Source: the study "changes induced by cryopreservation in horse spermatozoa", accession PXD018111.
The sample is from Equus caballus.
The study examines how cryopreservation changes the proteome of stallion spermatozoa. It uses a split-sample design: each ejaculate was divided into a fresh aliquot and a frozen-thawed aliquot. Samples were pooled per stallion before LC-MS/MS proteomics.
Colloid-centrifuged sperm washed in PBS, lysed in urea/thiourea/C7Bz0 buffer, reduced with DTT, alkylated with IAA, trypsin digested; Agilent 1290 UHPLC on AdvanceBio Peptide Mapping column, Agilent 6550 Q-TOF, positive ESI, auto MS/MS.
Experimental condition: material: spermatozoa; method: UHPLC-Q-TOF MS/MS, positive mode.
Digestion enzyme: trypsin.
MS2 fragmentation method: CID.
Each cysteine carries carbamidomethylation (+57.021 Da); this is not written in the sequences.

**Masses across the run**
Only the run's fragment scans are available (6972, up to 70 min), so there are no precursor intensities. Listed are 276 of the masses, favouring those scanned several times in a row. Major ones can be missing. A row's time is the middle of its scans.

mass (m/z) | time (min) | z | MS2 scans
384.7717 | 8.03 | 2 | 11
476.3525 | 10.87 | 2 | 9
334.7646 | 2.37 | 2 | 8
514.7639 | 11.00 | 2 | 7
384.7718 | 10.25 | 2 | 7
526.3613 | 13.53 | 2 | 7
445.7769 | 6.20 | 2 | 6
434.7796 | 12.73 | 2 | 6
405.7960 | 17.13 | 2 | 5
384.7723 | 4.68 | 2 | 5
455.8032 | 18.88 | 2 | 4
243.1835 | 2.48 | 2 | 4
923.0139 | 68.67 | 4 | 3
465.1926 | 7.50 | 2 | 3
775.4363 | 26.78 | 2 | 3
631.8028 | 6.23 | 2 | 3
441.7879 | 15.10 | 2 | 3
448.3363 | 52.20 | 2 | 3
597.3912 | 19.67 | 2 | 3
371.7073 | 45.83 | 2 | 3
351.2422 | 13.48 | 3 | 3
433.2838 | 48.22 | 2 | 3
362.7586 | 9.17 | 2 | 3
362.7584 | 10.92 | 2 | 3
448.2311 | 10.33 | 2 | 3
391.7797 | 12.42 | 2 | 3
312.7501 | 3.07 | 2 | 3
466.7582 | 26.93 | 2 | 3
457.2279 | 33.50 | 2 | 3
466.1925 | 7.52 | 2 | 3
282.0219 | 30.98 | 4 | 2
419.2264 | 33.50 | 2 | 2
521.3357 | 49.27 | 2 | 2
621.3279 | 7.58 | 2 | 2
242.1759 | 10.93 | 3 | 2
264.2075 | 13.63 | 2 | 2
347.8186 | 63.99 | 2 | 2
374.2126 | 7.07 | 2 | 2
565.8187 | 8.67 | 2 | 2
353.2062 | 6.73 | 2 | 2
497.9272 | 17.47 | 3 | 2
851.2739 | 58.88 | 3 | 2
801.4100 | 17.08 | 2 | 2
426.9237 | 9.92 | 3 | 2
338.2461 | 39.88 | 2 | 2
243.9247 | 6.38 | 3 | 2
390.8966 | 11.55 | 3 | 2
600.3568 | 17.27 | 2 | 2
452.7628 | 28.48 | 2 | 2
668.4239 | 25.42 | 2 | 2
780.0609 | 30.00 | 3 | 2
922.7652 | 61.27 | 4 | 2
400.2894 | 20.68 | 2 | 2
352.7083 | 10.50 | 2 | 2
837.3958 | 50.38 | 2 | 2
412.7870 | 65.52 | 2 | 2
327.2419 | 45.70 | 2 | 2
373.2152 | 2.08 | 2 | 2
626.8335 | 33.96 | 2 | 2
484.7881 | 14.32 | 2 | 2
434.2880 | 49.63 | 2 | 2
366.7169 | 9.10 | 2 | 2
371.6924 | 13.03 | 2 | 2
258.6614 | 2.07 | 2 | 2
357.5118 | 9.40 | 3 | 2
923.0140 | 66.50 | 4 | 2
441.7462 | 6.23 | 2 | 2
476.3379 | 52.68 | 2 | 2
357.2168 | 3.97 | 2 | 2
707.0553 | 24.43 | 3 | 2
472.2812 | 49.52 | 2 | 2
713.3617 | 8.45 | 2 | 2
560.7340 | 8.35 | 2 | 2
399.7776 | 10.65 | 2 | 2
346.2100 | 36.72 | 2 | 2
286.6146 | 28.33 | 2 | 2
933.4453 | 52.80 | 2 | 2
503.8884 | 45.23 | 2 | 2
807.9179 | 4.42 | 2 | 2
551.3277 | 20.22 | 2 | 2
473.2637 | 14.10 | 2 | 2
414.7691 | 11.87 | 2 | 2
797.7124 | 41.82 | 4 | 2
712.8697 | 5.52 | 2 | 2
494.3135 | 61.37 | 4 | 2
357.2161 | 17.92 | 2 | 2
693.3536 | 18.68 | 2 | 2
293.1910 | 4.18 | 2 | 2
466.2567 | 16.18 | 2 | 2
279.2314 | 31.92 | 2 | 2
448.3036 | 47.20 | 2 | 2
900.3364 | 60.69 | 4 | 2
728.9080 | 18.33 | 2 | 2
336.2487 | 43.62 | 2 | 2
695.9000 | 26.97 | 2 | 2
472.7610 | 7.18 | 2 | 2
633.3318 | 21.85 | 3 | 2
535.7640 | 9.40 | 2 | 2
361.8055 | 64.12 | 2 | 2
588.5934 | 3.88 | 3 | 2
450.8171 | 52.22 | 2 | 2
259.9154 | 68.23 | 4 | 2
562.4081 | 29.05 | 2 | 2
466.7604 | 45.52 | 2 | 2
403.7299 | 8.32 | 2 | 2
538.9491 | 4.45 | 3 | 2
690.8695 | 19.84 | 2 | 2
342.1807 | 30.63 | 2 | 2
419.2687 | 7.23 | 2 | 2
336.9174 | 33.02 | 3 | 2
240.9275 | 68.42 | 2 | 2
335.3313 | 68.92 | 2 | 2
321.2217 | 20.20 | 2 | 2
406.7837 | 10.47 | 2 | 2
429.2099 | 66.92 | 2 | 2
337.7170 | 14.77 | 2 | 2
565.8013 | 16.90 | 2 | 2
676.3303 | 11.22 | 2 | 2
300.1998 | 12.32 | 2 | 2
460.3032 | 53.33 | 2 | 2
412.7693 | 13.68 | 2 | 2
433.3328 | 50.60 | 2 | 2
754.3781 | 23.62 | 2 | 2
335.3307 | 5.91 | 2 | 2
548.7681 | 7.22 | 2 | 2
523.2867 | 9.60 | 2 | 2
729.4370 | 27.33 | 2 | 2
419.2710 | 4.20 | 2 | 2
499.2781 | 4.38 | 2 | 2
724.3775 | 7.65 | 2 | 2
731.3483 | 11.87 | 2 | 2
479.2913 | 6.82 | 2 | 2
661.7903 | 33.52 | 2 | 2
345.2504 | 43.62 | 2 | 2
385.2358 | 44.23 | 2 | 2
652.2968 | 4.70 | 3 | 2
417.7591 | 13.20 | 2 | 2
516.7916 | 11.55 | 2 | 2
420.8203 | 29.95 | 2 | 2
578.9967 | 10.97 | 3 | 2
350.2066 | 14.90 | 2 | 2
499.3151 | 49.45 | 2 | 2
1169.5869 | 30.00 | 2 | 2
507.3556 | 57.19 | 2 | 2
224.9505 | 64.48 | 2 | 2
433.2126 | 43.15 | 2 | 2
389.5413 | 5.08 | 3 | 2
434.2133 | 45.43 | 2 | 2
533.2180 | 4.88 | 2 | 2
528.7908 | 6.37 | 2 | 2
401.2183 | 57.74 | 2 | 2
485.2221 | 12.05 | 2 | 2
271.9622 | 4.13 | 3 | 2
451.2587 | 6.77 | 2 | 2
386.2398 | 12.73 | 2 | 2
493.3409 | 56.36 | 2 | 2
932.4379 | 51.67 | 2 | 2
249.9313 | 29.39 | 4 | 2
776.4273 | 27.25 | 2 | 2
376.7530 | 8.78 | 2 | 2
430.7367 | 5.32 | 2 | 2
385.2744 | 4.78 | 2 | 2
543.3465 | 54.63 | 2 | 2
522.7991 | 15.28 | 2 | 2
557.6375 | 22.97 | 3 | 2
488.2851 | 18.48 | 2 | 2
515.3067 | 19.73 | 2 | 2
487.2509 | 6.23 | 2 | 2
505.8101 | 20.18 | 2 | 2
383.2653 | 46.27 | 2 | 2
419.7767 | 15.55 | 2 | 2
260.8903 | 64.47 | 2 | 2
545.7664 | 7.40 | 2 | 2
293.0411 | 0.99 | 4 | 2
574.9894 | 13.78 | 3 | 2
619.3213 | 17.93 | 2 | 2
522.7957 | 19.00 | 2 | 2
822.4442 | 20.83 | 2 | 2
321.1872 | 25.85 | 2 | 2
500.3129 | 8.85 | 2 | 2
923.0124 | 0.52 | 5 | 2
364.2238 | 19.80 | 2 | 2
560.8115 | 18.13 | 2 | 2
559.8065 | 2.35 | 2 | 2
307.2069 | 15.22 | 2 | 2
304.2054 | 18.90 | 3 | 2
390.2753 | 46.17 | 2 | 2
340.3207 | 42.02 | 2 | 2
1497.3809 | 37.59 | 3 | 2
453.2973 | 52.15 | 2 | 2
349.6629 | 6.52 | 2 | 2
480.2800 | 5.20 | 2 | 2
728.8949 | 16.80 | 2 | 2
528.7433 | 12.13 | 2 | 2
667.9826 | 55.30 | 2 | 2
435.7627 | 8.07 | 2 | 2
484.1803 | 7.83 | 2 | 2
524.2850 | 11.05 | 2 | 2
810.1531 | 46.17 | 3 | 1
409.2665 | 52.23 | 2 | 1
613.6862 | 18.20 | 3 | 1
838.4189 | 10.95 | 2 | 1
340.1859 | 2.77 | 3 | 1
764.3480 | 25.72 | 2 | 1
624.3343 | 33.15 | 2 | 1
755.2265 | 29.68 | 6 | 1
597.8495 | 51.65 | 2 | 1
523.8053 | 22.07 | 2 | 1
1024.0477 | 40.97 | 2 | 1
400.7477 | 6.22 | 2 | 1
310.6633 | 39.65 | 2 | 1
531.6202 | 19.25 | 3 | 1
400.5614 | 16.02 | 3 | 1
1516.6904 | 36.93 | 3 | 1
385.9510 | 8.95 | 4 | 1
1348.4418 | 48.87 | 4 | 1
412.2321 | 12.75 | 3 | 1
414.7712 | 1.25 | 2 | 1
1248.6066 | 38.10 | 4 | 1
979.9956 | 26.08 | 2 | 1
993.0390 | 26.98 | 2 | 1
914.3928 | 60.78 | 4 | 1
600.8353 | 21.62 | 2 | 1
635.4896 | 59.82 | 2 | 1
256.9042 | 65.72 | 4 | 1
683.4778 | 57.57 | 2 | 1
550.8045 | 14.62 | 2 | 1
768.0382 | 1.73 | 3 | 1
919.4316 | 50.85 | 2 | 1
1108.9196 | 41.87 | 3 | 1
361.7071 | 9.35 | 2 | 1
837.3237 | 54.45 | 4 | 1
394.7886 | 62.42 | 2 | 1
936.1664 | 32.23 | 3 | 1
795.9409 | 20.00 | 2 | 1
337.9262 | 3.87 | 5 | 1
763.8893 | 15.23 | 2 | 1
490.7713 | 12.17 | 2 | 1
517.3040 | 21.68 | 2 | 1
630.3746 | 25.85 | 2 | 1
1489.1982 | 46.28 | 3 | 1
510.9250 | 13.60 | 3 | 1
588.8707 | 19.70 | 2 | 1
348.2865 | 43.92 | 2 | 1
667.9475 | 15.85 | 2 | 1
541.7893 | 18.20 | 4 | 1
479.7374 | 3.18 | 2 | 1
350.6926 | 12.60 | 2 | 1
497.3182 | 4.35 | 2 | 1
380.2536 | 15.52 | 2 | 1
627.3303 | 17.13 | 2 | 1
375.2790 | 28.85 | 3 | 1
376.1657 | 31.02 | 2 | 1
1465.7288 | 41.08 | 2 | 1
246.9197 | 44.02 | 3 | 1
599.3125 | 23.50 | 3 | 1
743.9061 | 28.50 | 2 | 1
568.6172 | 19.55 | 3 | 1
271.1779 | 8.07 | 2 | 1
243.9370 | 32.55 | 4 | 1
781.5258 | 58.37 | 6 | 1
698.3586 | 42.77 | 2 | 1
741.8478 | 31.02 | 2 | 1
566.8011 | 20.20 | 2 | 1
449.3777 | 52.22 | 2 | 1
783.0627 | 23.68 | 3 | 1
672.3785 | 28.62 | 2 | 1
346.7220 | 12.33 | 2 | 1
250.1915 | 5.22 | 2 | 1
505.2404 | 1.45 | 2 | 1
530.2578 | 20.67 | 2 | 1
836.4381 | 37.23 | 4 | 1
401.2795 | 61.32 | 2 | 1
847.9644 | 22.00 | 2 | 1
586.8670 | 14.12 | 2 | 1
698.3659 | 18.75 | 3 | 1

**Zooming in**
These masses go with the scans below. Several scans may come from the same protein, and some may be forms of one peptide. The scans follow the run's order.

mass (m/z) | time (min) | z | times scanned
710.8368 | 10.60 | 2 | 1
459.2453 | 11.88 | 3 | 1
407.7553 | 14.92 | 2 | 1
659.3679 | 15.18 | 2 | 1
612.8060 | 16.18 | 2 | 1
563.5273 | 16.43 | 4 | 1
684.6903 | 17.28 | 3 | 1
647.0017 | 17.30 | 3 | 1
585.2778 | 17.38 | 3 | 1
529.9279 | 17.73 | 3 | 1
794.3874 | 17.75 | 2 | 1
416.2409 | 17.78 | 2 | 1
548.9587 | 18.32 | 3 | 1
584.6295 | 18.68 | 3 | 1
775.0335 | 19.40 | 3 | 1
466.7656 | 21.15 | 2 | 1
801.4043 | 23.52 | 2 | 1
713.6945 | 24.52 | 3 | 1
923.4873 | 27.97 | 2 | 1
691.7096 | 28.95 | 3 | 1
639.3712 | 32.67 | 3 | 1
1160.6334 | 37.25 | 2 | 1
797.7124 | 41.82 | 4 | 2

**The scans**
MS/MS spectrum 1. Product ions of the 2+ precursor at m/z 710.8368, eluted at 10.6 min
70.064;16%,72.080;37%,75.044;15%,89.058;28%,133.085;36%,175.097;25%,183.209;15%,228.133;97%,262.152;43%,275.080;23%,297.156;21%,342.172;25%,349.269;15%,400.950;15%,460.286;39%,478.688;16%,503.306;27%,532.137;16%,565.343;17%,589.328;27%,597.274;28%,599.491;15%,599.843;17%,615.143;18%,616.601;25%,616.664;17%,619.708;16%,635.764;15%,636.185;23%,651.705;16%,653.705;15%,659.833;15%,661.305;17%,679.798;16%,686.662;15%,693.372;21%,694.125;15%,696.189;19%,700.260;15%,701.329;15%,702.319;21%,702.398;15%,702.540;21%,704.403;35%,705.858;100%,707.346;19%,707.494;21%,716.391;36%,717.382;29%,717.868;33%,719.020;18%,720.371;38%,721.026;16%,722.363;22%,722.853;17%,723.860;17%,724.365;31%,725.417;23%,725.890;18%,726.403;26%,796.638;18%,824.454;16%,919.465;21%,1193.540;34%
Interpreted peaks: {"262.152": "y2 +SR", "460.286": "y4 +VV", "589.328": "y5 +E", "720.371": "y6 +M", "919.465": "y8 +AQ", "1193.540": "y10 +NC", "597.274": "y10++", "661.305": "y11++ +Q", "228.133": "b2 +VQ", "342.172": "b3 +N", "702.319": "p-NH3++", "72.080": "immonium V"}
Peptide: VQNCAQMEVVSR
Posterior probability: 99%
Also possible: none
Source protein: Dpy-19 like 2 (DPY19L2, A0A3Q2GVU4)

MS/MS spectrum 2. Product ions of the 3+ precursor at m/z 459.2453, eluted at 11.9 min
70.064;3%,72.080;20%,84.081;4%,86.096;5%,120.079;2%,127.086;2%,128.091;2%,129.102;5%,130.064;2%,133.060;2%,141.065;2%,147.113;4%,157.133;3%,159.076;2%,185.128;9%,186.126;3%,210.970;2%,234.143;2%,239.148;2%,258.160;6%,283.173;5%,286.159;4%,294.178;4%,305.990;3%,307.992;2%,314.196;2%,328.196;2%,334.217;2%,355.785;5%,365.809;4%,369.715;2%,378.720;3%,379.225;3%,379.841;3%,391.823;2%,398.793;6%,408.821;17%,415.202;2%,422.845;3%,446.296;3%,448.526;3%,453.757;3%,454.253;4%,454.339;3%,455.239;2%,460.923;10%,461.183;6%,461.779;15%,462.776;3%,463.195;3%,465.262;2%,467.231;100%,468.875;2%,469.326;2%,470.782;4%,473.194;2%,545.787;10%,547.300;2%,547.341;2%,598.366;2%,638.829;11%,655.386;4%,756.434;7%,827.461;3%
Interpreted peaks: {"147.113": "y1 +K", "234.143": "y2 +S", "446.296": "y4 +LV", "547.341": "y5 +T", "545.787": "y10++", "638.829": "y11++ +W", "286.159": "b2 +VW", "415.202": "b7++", "129.102": "y1-H2O", "258.160": "a2", "72.080": "immonium V", "84.081": "immonium K-NH3", "86.096": "immonium L/I"}
Peptide: VWGKNDETLVSK
Posterior probability: 99%
Also possible: none
Source protein: Izumo sperm-oocyte fusion 1 (IZUMO1, A0A3Q2KUM8)

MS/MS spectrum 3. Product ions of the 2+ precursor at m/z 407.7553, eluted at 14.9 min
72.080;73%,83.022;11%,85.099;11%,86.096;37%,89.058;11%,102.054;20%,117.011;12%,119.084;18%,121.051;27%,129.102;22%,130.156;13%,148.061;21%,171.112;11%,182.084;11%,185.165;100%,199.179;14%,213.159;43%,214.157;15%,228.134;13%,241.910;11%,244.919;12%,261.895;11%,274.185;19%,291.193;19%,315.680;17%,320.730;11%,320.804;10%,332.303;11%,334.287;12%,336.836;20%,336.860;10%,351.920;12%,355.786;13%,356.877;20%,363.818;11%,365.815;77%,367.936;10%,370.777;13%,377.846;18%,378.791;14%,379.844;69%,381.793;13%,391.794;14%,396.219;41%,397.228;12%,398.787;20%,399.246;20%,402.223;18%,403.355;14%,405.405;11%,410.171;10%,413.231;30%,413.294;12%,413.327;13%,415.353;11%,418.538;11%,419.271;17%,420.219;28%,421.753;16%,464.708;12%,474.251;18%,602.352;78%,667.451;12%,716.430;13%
Interpreted peaks: {"148.061": "y1 +E", "474.251": "y4 +VNL", "602.352": "y5 +K", "213.159": "b2 +VL", "667.451": "b6", "185.165": "a2", "399.246": "p-NH3++", "72.080": "immonium V", "86.096": "immonium L/I", "102.054": "immonium E"}
Peptide: VLKVNLE
Posterior probability: 70%
Also possible: none
Source protein: Dpy-19 like 2 (DPY19L2, A0A3Q2GVU4), if the peptide is right

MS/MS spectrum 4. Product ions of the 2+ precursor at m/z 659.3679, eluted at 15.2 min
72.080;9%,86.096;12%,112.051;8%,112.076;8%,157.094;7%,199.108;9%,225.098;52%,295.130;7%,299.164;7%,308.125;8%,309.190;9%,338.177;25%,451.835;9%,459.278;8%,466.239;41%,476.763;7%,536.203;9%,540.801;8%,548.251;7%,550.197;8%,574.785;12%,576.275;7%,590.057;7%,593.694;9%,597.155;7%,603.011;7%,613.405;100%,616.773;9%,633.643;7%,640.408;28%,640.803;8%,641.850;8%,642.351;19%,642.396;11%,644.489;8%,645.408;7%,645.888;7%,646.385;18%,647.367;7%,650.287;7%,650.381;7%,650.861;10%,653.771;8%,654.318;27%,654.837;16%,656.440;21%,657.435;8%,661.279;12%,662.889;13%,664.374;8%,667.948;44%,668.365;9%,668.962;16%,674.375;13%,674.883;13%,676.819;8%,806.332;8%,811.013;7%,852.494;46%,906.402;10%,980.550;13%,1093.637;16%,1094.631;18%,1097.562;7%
Interpreted peaks: {"640.408": "y6", "852.494": "y8 +PD", "980.550": "y9 +Q", "1093.637": "y10 +L", "225.098": "b2 +SH", "338.177": "b3 +L", "466.239": "b4 +Q", "650.861": "p-NH3++", "72.080": "immonium V", "86.096": "immonium L/I", "1094.631": "y10 iso1"}
Peptide: SHLQPDPVVGLR
Posterior probability: 65%
Also possible: none
Source protein: Sperm acrosome developmental regulator (TSC22D4, A0A3Q2GUM4), if the peptide is right

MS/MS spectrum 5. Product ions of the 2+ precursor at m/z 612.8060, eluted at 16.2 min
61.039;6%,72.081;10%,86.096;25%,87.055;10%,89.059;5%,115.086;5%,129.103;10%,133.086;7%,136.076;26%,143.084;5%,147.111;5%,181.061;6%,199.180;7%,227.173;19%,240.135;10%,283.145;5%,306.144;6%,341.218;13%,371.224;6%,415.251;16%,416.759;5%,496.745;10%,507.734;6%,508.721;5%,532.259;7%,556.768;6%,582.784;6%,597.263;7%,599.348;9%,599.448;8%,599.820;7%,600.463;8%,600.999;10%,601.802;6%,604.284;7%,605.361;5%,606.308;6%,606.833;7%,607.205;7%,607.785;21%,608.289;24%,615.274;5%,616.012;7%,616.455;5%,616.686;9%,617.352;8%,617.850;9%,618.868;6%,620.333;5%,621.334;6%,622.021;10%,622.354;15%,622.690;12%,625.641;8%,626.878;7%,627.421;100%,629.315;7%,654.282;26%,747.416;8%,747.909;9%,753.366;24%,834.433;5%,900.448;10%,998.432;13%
Interpreted peaks: {"597.263": "y5", "654.282": "y6 +G", "998.432": "y9 +NMV", "227.173": "b2 +IL", "341.218": "b3 +N", "199.180": "a2", "604.284": "p-NH3++", "72.081": "immonium V", "86.096": "immonium L/I", "87.055": "immonium N", "136.076": "immonium Y"}
Peptide: ILNMVGYSGDR
Posterior probability: 99%
Also possible: none
Source protein: Tetratricopeptide repeat domain 39D (TTC39D, F6WXM7)

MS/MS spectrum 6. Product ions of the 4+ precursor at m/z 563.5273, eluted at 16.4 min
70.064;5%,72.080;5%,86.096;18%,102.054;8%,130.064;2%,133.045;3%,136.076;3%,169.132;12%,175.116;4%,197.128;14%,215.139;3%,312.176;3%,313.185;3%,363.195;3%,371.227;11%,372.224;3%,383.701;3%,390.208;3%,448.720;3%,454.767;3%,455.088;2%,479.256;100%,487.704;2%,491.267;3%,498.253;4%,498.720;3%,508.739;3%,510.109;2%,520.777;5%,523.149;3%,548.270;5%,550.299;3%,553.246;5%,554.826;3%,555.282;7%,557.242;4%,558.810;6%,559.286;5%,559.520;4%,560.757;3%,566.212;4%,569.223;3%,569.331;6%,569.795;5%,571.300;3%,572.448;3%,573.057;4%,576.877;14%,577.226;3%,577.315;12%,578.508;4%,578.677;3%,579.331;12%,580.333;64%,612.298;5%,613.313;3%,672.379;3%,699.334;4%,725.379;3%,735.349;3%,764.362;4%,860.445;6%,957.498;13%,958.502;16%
Interpreted peaks: {"175.116": "y1 +R", "312.176": "y2 +H", "498.253": "y3 +W", "612.298": "y4 +N", "725.379": "y5 +L", "363.195": "y5++", "448.720": "b7++", "699.334": "b11++", "498.720": "y7-H2O++", "72.080": "immonium V", "86.096": "immonium L/I", "102.054": "immonium E"}
Peptide: VHRKEDMILDCELNWHR
Posterior probability: 90%
Also possible: none
Source protein: Izumo sperm-oocyte fusion 1 (IZUMO1, A0A3Q2KUM8)

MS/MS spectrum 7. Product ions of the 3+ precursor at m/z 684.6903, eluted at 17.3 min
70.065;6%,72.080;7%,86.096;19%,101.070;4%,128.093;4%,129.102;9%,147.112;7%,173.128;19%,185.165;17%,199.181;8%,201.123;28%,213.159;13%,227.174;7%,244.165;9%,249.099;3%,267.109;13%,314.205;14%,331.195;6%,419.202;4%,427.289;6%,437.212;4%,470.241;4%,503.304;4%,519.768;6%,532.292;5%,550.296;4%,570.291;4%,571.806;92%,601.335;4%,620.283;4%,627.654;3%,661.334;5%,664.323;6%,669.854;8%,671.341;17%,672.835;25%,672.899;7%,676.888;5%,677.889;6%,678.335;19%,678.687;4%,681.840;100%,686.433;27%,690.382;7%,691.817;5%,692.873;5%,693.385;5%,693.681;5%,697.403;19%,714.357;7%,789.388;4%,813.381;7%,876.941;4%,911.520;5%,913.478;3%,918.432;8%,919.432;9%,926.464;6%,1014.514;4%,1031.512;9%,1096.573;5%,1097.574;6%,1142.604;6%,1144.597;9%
Interpreted peaks: {"147.112": "y1 +K", "503.304": "y4 +GLW", "697.403": "y6 +PP", "913.478": "y8 +TD", "1014.514": "y9 +T", "669.854": "y12++ +PQV", "714.357": "b6", "470.241": "b8++ +PQ", "519.768": "b9++ +V", "570.291": "b10++ +T", "678.335": "b12++ +TD", "129.102": "y1-H2O", "1096.573": "y10-NH3", "661.334": "y12-NH3++", "678.687": "p-H2O+++", "70.065": "immonium P", "72.080": "immonium V", "86.096": "immonium L/I", "101.070": "immonium Q", "1097.574": "y10-NH3 iso1"}
Peptide: ATKFEHPQVTTDPPGLWK
Posterior probability: 90%
Also possible: none
Source protein: Transmembrane protein 89 (A0A9L0SYS4)

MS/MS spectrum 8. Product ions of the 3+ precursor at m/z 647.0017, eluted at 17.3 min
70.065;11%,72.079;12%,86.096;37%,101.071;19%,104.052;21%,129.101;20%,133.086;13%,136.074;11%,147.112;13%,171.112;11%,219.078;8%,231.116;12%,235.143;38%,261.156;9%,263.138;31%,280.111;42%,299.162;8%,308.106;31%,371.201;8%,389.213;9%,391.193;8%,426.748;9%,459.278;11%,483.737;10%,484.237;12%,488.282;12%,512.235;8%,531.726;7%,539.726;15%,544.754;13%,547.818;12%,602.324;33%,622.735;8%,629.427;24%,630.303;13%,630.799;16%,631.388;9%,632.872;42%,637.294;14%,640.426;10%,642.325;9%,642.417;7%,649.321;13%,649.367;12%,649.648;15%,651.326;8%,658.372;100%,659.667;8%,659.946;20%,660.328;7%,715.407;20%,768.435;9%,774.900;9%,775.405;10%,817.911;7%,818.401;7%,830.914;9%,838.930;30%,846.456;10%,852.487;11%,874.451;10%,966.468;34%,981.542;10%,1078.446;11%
Interpreted peaks: {"640.426": "y6", "852.487": "y8 +PD", "426.748": "y8++", "774.900": "y14++", "838.930": "y15++ +Q", "263.138": "b2 +YV", "391.193": "b3 +Q", "235.143": "a2", "70.065": "immonium P", "72.079": "immonium V", "86.096": "immonium L/I", "101.071": "immonium Q", "136.074": "immonium Y", "775.405": "y14++ iso1"}
Peptide: YVQACSHLQPDPVVGLR
Posterior probability: 90%
Also possible: none
Source protein: Sperm acrosome developmental regulator (TSC22D4, A0A3Q2GUM4)

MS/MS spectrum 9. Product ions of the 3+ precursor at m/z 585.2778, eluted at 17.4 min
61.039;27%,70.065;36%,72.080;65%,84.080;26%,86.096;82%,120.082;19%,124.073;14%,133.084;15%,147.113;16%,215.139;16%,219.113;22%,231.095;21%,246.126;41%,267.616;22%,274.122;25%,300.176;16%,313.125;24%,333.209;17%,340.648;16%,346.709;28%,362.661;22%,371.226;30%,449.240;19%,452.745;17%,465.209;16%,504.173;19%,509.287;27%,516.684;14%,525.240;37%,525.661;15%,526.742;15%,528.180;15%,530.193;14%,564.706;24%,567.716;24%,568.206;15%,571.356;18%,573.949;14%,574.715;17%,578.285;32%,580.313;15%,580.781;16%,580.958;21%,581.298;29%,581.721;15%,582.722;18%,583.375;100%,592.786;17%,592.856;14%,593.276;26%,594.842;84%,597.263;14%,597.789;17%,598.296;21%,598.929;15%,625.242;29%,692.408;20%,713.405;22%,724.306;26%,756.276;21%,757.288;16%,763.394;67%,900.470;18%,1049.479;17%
Interpreted peaks: {"147.113": "y1 +K", "713.405": "y6", "528.180": "b4", "625.242": "b5 +P", "313.125": "b5++", "756.276": "b6 +M", "70.065": "immonium P", "72.080": "immonium V", "84.080": "immonium K-NH3", "86.096": "immonium L/I"}
Peptide: THECPMVADPCVLPK
Posterior probability: 80%
Also possible: none
Source protein: Sperm acrosome developmental regulator (TSC22D4, A0A3Q2GUM4), if the peptide is right

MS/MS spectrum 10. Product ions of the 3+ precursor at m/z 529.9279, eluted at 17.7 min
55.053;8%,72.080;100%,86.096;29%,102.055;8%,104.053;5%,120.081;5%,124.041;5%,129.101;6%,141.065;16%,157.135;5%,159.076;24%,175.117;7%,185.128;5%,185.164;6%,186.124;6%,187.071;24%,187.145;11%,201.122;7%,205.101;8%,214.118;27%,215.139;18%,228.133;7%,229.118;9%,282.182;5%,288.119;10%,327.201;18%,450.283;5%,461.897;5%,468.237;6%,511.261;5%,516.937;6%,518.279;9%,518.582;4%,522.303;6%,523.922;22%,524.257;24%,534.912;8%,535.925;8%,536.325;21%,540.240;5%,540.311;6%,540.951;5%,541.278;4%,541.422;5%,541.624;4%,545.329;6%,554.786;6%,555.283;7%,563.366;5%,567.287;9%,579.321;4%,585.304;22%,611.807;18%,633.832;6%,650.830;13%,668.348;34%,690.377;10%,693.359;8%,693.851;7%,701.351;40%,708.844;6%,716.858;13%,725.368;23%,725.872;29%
Interpreted peaks: {"175.117": "y1 +R", "585.304": "y10++", "650.830": "y11++ +M", "701.351": "y12++ +T", "187.071": "b2 +GE", "288.119": "b3 +T", "159.076": "a2", "523.922": "p-H2O+++", "524.257": "p-NH3+++", "86.096": "immonium L/I", "102.055": "immonium E", "104.053": "immonium M", "120.081": "immonium F"}
Peptide: GETMDLQHGSPFLR
Posterior probability: 90%
Also possible: none
Source protein: L-lactate dehydrogenase (LDHAL6B, A0A9L0SXS2)

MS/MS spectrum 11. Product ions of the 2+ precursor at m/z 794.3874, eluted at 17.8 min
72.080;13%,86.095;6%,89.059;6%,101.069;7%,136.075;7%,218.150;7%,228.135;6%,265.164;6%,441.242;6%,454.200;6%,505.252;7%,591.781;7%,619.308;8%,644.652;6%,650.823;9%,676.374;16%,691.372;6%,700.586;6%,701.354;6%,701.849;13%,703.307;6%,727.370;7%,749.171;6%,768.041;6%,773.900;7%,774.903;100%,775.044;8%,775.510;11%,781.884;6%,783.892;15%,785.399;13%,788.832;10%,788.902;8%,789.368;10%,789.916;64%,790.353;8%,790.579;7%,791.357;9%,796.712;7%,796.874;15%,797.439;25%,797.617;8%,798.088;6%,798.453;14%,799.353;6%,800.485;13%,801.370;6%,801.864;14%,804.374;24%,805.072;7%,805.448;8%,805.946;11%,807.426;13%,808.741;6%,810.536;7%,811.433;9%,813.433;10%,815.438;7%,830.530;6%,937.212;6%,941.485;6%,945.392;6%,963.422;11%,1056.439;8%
Interpreted peaks: {"676.374": "y6", "813.433": "y7 +H", "941.485": "y8 +Q", "650.823": "y11++ +MDL", "701.354": "y12++ +T", "1056.439": "b10", "86.095": "immonium L/I", "101.069": "immonium Q"}
Peptide: GETMDLQHGSPFLR
Posterior probability: 90%
Also possible: none
Source protein: L-lactate dehydrogenase (LDHAL6B, A0A9L0SXS2)

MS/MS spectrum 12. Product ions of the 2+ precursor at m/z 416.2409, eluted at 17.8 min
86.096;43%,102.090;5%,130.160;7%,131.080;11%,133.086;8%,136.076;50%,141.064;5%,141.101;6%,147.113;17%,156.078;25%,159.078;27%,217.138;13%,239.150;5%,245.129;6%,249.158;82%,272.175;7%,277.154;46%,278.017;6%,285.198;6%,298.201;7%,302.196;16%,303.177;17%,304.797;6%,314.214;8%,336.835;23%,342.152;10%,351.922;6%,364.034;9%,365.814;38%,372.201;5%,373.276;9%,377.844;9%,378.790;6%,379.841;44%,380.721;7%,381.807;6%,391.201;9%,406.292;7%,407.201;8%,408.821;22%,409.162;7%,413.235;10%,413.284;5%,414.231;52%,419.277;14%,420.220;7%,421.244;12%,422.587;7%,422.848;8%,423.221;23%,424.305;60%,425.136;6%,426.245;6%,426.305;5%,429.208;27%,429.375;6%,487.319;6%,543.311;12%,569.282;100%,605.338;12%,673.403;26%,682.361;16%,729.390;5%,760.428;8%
Interpreted peaks: {"147.113": "y1 +K", "373.276": "y3 +LL", "487.319": "y4 +N", "673.403": "y5 +W", "760.428": "y6 +S", "380.721": "y6++", "159.078": "b2 +AS", "372.201": "y6-NH3++", "141.064": "b2-H2O", "131.080": "a2", "86.096": "immonium L/I"}
Peptide: ASWNLLK
Posterior probability: 95%
Also possible: none
Source protein: Izumo sperm-oocyte fusion 1 (IZUMO1, A0A3Q2KUM8)

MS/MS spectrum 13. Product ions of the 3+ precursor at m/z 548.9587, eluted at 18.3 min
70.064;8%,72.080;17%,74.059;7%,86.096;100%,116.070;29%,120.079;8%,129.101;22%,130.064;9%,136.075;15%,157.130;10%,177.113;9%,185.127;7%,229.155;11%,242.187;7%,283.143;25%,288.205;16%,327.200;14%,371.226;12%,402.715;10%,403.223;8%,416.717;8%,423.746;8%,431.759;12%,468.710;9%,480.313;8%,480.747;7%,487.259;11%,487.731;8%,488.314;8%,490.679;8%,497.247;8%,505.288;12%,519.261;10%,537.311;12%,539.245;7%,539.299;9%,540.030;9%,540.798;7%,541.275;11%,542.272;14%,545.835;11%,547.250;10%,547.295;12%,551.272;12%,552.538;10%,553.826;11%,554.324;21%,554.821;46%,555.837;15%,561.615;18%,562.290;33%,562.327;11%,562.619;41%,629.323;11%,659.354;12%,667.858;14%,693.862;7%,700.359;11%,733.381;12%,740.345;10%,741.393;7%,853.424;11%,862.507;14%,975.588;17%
Interpreted peaks: {"487.259": "y4", "667.858": "y12++", "741.393": "y13++ +F", "537.311": "y10-H2O++", "659.354": "y12-NH3++", "283.143": "a2", "70.064": "immonium P", "86.096": "immonium L/I", "120.079": "immonium F", "136.075": "immonium Y"}
Peptide: YFQDGHIAILSQPR
Posterior probability: 60%
Also possible: none
Source protein: 3-oxoacid CoA-transferase (OXCT2, A0A9L0S1J1), if the peptide is right

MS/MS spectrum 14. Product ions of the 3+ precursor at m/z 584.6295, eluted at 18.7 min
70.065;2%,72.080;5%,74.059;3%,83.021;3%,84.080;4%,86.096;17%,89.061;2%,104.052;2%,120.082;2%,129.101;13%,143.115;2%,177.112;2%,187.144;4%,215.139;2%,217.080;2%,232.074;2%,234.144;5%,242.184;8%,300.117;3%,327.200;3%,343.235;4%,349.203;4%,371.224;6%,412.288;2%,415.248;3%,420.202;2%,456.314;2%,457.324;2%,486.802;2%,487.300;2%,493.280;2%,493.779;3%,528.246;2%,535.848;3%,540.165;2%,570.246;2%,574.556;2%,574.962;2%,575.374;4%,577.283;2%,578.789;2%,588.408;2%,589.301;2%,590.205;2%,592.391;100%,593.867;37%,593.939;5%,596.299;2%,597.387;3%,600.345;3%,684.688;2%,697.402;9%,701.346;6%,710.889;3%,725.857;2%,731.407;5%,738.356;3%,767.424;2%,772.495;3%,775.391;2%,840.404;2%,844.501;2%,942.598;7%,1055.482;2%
Compared with scan 7, the neutral mass is about 300.18 Da lighter. Shared peaks include that scan's y6. Moved by the same mass, divided by the ion's charge: that scan's b10++ to 420.202 (b7++ here), b12++ to 528.246 (b9++ here).
Interpreted peaks: {"74.059": "y1++ +K", "600.345": "y5", "697.402": "y6 +P", "349.203": "y6++", "738.356": "b6", "420.202": "b7++ +T", "1055.482": "b9 +TD", "528.246": "b9++", "129.101": "y1-H2O", "701.346": "b13-H2O++", "70.065": "immonium P", "72.080": "immonium V", "84.080": "immonium K-NH3", "86.096": "immonium L/I", "120.082": "immonium F"}
Peptide: FEHPQVTTDPPGLWK
Posterior probability: 90%
Also possible: none
Source protein: Transmembrane protein 89 (A0A9L0SYS4)

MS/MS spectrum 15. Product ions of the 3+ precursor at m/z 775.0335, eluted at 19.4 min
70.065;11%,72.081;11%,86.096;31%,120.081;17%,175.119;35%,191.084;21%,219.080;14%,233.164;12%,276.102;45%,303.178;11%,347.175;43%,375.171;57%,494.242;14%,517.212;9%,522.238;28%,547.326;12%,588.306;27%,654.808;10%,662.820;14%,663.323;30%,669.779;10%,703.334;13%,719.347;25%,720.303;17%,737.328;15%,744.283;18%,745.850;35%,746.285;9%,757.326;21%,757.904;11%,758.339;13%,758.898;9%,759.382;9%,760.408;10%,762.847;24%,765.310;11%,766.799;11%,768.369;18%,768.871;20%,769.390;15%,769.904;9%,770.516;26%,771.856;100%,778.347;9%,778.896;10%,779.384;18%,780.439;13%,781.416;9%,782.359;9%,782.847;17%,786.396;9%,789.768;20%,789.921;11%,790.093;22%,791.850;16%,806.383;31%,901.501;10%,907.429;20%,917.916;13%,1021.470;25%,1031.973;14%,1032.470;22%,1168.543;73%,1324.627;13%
Interpreted peaks: nothing assigned
Peptide: unidentified

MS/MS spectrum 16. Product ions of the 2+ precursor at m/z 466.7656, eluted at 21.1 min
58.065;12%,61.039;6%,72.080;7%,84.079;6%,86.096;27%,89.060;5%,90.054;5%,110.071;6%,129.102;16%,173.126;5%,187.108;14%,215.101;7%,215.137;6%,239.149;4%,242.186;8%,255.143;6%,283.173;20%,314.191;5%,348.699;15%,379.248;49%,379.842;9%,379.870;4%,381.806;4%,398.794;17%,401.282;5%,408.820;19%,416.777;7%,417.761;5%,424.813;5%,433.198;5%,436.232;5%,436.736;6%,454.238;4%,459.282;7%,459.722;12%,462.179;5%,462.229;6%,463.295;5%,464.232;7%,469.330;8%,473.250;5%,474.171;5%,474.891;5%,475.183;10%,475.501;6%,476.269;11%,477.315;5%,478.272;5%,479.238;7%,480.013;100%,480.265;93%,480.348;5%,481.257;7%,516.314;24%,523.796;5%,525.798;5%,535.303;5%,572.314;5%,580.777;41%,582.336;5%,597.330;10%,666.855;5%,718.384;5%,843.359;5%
Interpreted peaks: {"401.282": "y3 +LLR", "516.314": "y4 +D", "718.384": "y6 +AM", "215.137": "b2 +LT", "86.096": "immonium L/I"}
Peptide: LTAMDLLR
Posterior probability: 90%
Also possible: none
Source protein: diamine N-acetyltransferase (A0A9L0RWF7)

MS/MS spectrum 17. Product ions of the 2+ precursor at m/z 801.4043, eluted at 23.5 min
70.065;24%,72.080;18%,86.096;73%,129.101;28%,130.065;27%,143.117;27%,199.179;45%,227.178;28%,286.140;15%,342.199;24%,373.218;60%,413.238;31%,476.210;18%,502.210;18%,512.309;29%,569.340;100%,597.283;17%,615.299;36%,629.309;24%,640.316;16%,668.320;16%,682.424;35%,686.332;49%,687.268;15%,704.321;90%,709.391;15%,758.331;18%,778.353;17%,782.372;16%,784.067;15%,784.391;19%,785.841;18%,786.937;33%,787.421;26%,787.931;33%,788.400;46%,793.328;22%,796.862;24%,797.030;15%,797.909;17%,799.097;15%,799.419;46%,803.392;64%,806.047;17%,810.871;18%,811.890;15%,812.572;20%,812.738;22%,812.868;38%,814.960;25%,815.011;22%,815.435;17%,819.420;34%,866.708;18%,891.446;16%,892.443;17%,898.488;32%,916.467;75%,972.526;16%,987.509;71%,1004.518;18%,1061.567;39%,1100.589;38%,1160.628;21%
Interpreted peaks: {"476.210": "y4", "704.321": "y6 +DL", "803.392": "y7 +V", "916.467": "y8 +L", "987.509": "y9 +A", "1100.589": "y10 +L", "502.210": "b5", "615.299": "b6 +L", "686.332": "b7 +A", "799.419": "b8 +L", "898.488": "b9 +V", "597.283": "b6-H2O", "668.320": "b7-H2O", "143.117": "a2", "72.080": "immonium V", "86.096": "immonium L/I"}
Peptide: GLSDELALVDLDEGR
Posterior probability: 90%
Also possible: none
Source protein: L-lactate dehydrogenase (LDHAL6B, A0A9L0SXS2)

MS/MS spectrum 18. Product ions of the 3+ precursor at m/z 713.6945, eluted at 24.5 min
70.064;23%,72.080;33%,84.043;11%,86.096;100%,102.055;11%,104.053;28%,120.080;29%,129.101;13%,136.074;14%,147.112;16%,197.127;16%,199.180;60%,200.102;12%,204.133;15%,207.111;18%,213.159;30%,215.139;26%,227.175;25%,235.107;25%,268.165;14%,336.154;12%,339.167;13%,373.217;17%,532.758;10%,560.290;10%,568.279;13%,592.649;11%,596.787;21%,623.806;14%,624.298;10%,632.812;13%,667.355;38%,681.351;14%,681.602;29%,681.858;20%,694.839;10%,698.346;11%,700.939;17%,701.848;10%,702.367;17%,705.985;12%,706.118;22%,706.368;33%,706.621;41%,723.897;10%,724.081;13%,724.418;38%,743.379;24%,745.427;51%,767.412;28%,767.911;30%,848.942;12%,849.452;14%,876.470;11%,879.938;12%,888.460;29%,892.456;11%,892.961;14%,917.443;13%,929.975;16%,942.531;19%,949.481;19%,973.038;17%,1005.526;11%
Interpreted peaks: {"147.112": "y1 +K", "745.427": "y7", "373.217": "y7++", "876.470": "y8 +M", "917.443": "b8", "532.758": "b9++ +F", "568.279": "b10++ +A", "596.787": "b11++ +G", "129.101": "y1-H2O", "623.806": "b12-NH3++", "200.102": "int. AGA", "70.064": "immonium P", "72.080": "immonium V", "86.096": "immonium L/I", "104.053": "immonium M", "120.080": "immonium F", "136.074": "immonium Y"}
Peptide: YNTRPDAVFAGAMPIMASVK
Posterior probability: 90%
Also possible: none
Source protein: Dpy-19 like 2 (DPY19L2, A0A3Q2GVU4)

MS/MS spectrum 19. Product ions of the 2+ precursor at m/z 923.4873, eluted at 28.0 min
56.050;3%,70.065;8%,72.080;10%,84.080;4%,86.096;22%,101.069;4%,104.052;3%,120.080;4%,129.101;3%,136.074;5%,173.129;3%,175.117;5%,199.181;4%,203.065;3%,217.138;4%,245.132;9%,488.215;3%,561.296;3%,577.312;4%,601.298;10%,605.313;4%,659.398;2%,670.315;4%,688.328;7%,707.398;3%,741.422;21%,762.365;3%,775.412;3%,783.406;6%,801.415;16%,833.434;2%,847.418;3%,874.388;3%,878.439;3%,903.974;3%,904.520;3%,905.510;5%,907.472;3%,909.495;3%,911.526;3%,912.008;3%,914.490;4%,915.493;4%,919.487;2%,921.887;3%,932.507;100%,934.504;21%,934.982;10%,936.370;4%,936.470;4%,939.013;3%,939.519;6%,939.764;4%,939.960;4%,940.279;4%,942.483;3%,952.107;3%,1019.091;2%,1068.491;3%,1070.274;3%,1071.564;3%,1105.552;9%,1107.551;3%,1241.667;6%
Interpreted peaks: {"175.117": "y1 +R", "741.422": "y6", "911.526": "y8 +GI", "1071.564": "y9 +C", "1241.667": "y11 +GL", "801.415": "y15++", "245.132": "b2 +IM", "605.313": "b6", "775.412": "b8 +GL", "1105.552": "b11 +CGI", "217.138": "a2", "577.312": "a6", "914.490": "p-H2O++", "70.065": "immonium P", "72.080": "immonium V", "86.096": "immonium L/I", "104.052": "immonium M", "120.080": "immonium F"}
Peptide: IMVGGFGLCGIPENLIR
Posterior probability: 90%
Also possible: none
Source protein: 3-oxoacid CoA-transferase (OXCT2, A0A9L0S1J1)

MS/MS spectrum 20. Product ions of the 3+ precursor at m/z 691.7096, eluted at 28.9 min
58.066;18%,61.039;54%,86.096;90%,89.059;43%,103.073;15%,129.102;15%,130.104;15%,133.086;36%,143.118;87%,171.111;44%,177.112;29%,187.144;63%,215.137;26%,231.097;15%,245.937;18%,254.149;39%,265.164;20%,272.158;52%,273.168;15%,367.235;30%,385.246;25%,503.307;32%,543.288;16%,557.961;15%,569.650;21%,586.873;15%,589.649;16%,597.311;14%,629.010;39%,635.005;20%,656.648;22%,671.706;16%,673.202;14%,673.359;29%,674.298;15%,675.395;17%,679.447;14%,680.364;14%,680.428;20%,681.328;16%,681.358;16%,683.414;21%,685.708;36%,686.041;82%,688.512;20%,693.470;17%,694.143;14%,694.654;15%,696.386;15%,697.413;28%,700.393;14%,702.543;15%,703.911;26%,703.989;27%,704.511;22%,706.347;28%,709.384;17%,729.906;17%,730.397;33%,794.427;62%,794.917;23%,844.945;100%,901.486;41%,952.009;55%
Interpreted peaks: {"673.359": "y11++", "729.906": "y12++ +L", "794.427": "y13++ +E", "844.945": "y14++ +T", "901.486": "y15++ +L", "952.009": "y16++ +T", "635.005": "y16+++", "171.111": "b2 +GL", "272.158": "b3 +T", "385.246": "b4 +L", "129.102": "y1-H2O", "254.149": "b3-H2O", "367.235": "b4-H2O", "143.118": "a2", "685.708": "p-H2O+++", "686.041": "p-NH3+++", "187.144": "int. LT-CO", "215.137": "int. LT", "231.097": "int. TE", "86.096": "immonium L/I"}
Peptide: GLTLTELWEGLTVEDIRK
Posterior probability: 90%
Also possible: none
Source protein: 3-oxoacid CoA-transferase (OXCT2, A0A9L0S1J1)

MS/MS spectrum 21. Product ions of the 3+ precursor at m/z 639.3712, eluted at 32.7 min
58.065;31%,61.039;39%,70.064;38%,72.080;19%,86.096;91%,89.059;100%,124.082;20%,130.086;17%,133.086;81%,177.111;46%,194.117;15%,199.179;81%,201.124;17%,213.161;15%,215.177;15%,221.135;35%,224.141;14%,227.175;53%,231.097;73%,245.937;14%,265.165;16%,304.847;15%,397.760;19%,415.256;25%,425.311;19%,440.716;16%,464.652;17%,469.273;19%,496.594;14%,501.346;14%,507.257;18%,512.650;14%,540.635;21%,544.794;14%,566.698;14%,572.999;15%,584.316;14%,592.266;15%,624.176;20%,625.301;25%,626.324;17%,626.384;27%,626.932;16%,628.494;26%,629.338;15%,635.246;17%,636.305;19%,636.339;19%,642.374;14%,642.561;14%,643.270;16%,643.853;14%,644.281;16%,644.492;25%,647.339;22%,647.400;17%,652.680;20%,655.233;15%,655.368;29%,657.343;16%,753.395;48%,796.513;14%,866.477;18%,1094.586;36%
Interpreted peaks: {"753.395": "y6", "866.477": "y7 +L", "1094.586": "y9 +DI", "227.175": "b2 +LI", "425.311": "b4 +VV", "626.384": "b6 +SN", "130.086": "y1-NH3", "199.179": "a2", "70.064": "immonium P", "72.080": "immonium V", "86.096": "immonium L/I"}
Peptide: LIVVSNPVDILSYVAWK
Posterior probability: 90%
Also possible: none
Source protein: L-lactate dehydrogenase (LDHAL6B, A0A9L0SXS2)

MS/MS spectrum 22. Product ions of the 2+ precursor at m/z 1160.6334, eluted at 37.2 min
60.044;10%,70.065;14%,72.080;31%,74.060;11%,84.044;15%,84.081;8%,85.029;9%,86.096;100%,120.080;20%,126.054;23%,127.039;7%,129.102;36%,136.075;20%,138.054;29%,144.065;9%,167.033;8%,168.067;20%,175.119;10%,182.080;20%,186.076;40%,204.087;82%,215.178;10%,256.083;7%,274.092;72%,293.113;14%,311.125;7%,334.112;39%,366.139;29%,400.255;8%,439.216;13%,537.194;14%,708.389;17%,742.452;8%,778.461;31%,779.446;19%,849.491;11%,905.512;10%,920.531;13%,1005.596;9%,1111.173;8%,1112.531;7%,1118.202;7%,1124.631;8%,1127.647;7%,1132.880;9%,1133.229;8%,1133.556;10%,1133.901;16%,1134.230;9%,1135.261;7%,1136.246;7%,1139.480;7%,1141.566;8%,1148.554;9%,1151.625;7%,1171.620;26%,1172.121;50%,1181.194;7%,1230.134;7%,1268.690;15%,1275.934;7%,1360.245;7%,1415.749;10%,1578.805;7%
Interpreted peaks: {"175.119": "y1 +R", "778.461": "y6", "849.491": "y7 +A", "920.531": "y8 +A", "1124.631": "y10 +GF", "1268.690": "y12 +GS", "1415.749": "y13 +F", "708.389": "y13++", "1578.805": "y14 +Y", "742.452": "b7", "905.512": "b8 +Y", "1151.625": "p-H2O++", "60.044": "immonium S", "70.065": "immonium P", "72.080": "immonium V", "74.060": "immonium T", "86.096": "immonium L/I", "120.080": "immonium F", "136.075": "immonium Y"}
Peptide: LLAVMTLYFGSGFAAPFFIVR
Posterior probability: 90%
Also possible: none
Source protein: Cytochrome c oxidase subunit 7C, mitochondrial (A0A3Q2I0G5)

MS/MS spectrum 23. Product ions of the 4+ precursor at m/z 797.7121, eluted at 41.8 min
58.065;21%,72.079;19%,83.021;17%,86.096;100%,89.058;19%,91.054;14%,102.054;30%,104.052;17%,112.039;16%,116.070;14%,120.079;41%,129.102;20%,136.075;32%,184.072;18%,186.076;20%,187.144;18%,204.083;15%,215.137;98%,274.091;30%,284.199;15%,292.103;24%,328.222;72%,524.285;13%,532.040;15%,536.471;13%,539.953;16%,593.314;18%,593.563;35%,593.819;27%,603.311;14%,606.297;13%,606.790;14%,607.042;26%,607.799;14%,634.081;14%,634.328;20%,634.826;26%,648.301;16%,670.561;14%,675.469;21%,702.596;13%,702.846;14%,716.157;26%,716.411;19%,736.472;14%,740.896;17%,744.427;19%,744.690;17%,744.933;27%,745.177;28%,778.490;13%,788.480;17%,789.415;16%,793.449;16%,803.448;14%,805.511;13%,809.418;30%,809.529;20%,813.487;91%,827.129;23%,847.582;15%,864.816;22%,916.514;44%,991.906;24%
Interpreted peaks: {"603.311": "y5", "716.411": "y6 +L", "803.448": "y7 +S", "740.896": "y13++", "809.418": "y14++ +H", "539.953": "y14+++", "916.514": "y25+++", "991.906": "y27+++ +LL", "215.137": "b2 +TL", "328.222": "b3 +L", "736.472": "b14++", "187.144": "a2", "793.449": "p-NH3++++", "284.199": "int. LLG", "72.079": "immonium V", "86.096": "immonium L/I", "102.054": "immonium E"}
Peptide: TLLLGVLHVLDALLVHIEGHLQSLATQQR
Posterior probability: 90%
Also possible: none
Source protein: Transmembrane protein 89 (A0A9L0SYS4)

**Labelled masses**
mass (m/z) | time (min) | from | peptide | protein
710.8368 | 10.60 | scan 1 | VQNCAQMEVVSR | DPY19L2
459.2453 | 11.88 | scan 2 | VWGKNDETLVSK | IZUMO1
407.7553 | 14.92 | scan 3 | VLKVNLE (uncertain) | DPY19L2, if the peptide is right
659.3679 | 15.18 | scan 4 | SHLQPDPVVGLR (uncertain) | TSC22D4, if the peptide is right
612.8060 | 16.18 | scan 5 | ILNMVGYSGDR | TTC39D
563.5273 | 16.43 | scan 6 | VHRKEDMILDCELNWHR | IZUMO1
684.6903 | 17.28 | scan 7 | ATKFEHPQVTTDPPGLWK | Transmembrane protein 89 (A0A9L0SYS4)
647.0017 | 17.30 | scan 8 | YVQACSHLQPDPVVGLR | TSC22D4
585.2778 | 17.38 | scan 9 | THECPMVADPCVLPK (uncertain) | TSC22D4, if the peptide is right
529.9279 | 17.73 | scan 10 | GETMDLQHGSPFLR | LDHAL6B
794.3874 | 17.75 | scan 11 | GETMDLQHGSPFLR | LDHAL6B
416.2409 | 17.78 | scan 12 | ASWNLLK | IZUMO1
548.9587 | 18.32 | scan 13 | YFQDGHIAILSQPR (uncertain) | OXCT2, if the peptide is right
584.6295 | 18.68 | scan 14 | FEHPQVTTDPPGLWK | Transmembrane protein 89 (A0A9L0SYS4)
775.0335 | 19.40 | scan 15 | unknown | -
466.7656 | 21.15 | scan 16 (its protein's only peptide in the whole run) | LTAMDLLR | diamine N-acetyltransferase (A0A9L0RWF7) (rests on one peptide)
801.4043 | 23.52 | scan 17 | GLSDELALVDLDEGR | LDHAL6B
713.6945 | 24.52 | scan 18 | YNTRPDAVFAGAMPIMASVK | DPY19L2
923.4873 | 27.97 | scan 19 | IMVGGFGLCGIPENLIR | OXCT2
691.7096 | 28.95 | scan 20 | GLTLTELWEGLTVEDIRK | OXCT2
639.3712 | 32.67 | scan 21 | LIVVSNPVDILSYVAWK | LDHAL6B
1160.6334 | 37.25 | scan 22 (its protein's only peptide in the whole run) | LLAVMTLYFGSGFAAPFFIVR | Cytochrome c oxidase subunit 7C, mitochondrial (A0A3Q2I0G5) (rests on one peptide)
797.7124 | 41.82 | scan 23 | TLLLGVLHVLDALLVHIEGHLQSLATQQR | Transmembrane protein 89 (A0A9L0SYS4)

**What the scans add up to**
- Scans 1 and 18: 2 peptides of Dpy-19 like 2 (DPY19L2, A0A3Q2GVU4). These scans cover residues 78-89 and 643-662 of its 774 residues. Scan 3 may belong here too.
- Scans 2, 6 and 12: 3 peptides of Izumo sperm-oocyte fusion 1 (IZUMO1, A0A3Q2KUM8). These scans cover residues 86-92, 172-188 and 201-212 of its 358 residues.
- Scans 7, 14 and 23: 3 peptides of Transmembrane protein 89 (A0A9L0SYS4). These scans cover residues 142-159 and 168-196 of its 231 residues.
- Scans 10, 11, 17 and 21: 3 peptides of L-lactate dehydrogenase (LDHAL6B, A0A9L0SXS2). These scans cover residues 84-98, 101-114 and 174-190 of its 351 residues.
- Scans 19 and 20: 2 peptides of 3-oxoacid CoA-transferase (OXCT2, A0A9L0S1J1). These scans cover residues 161-177 and 582-599 of its 656 residues. Scan 13 may belong here too.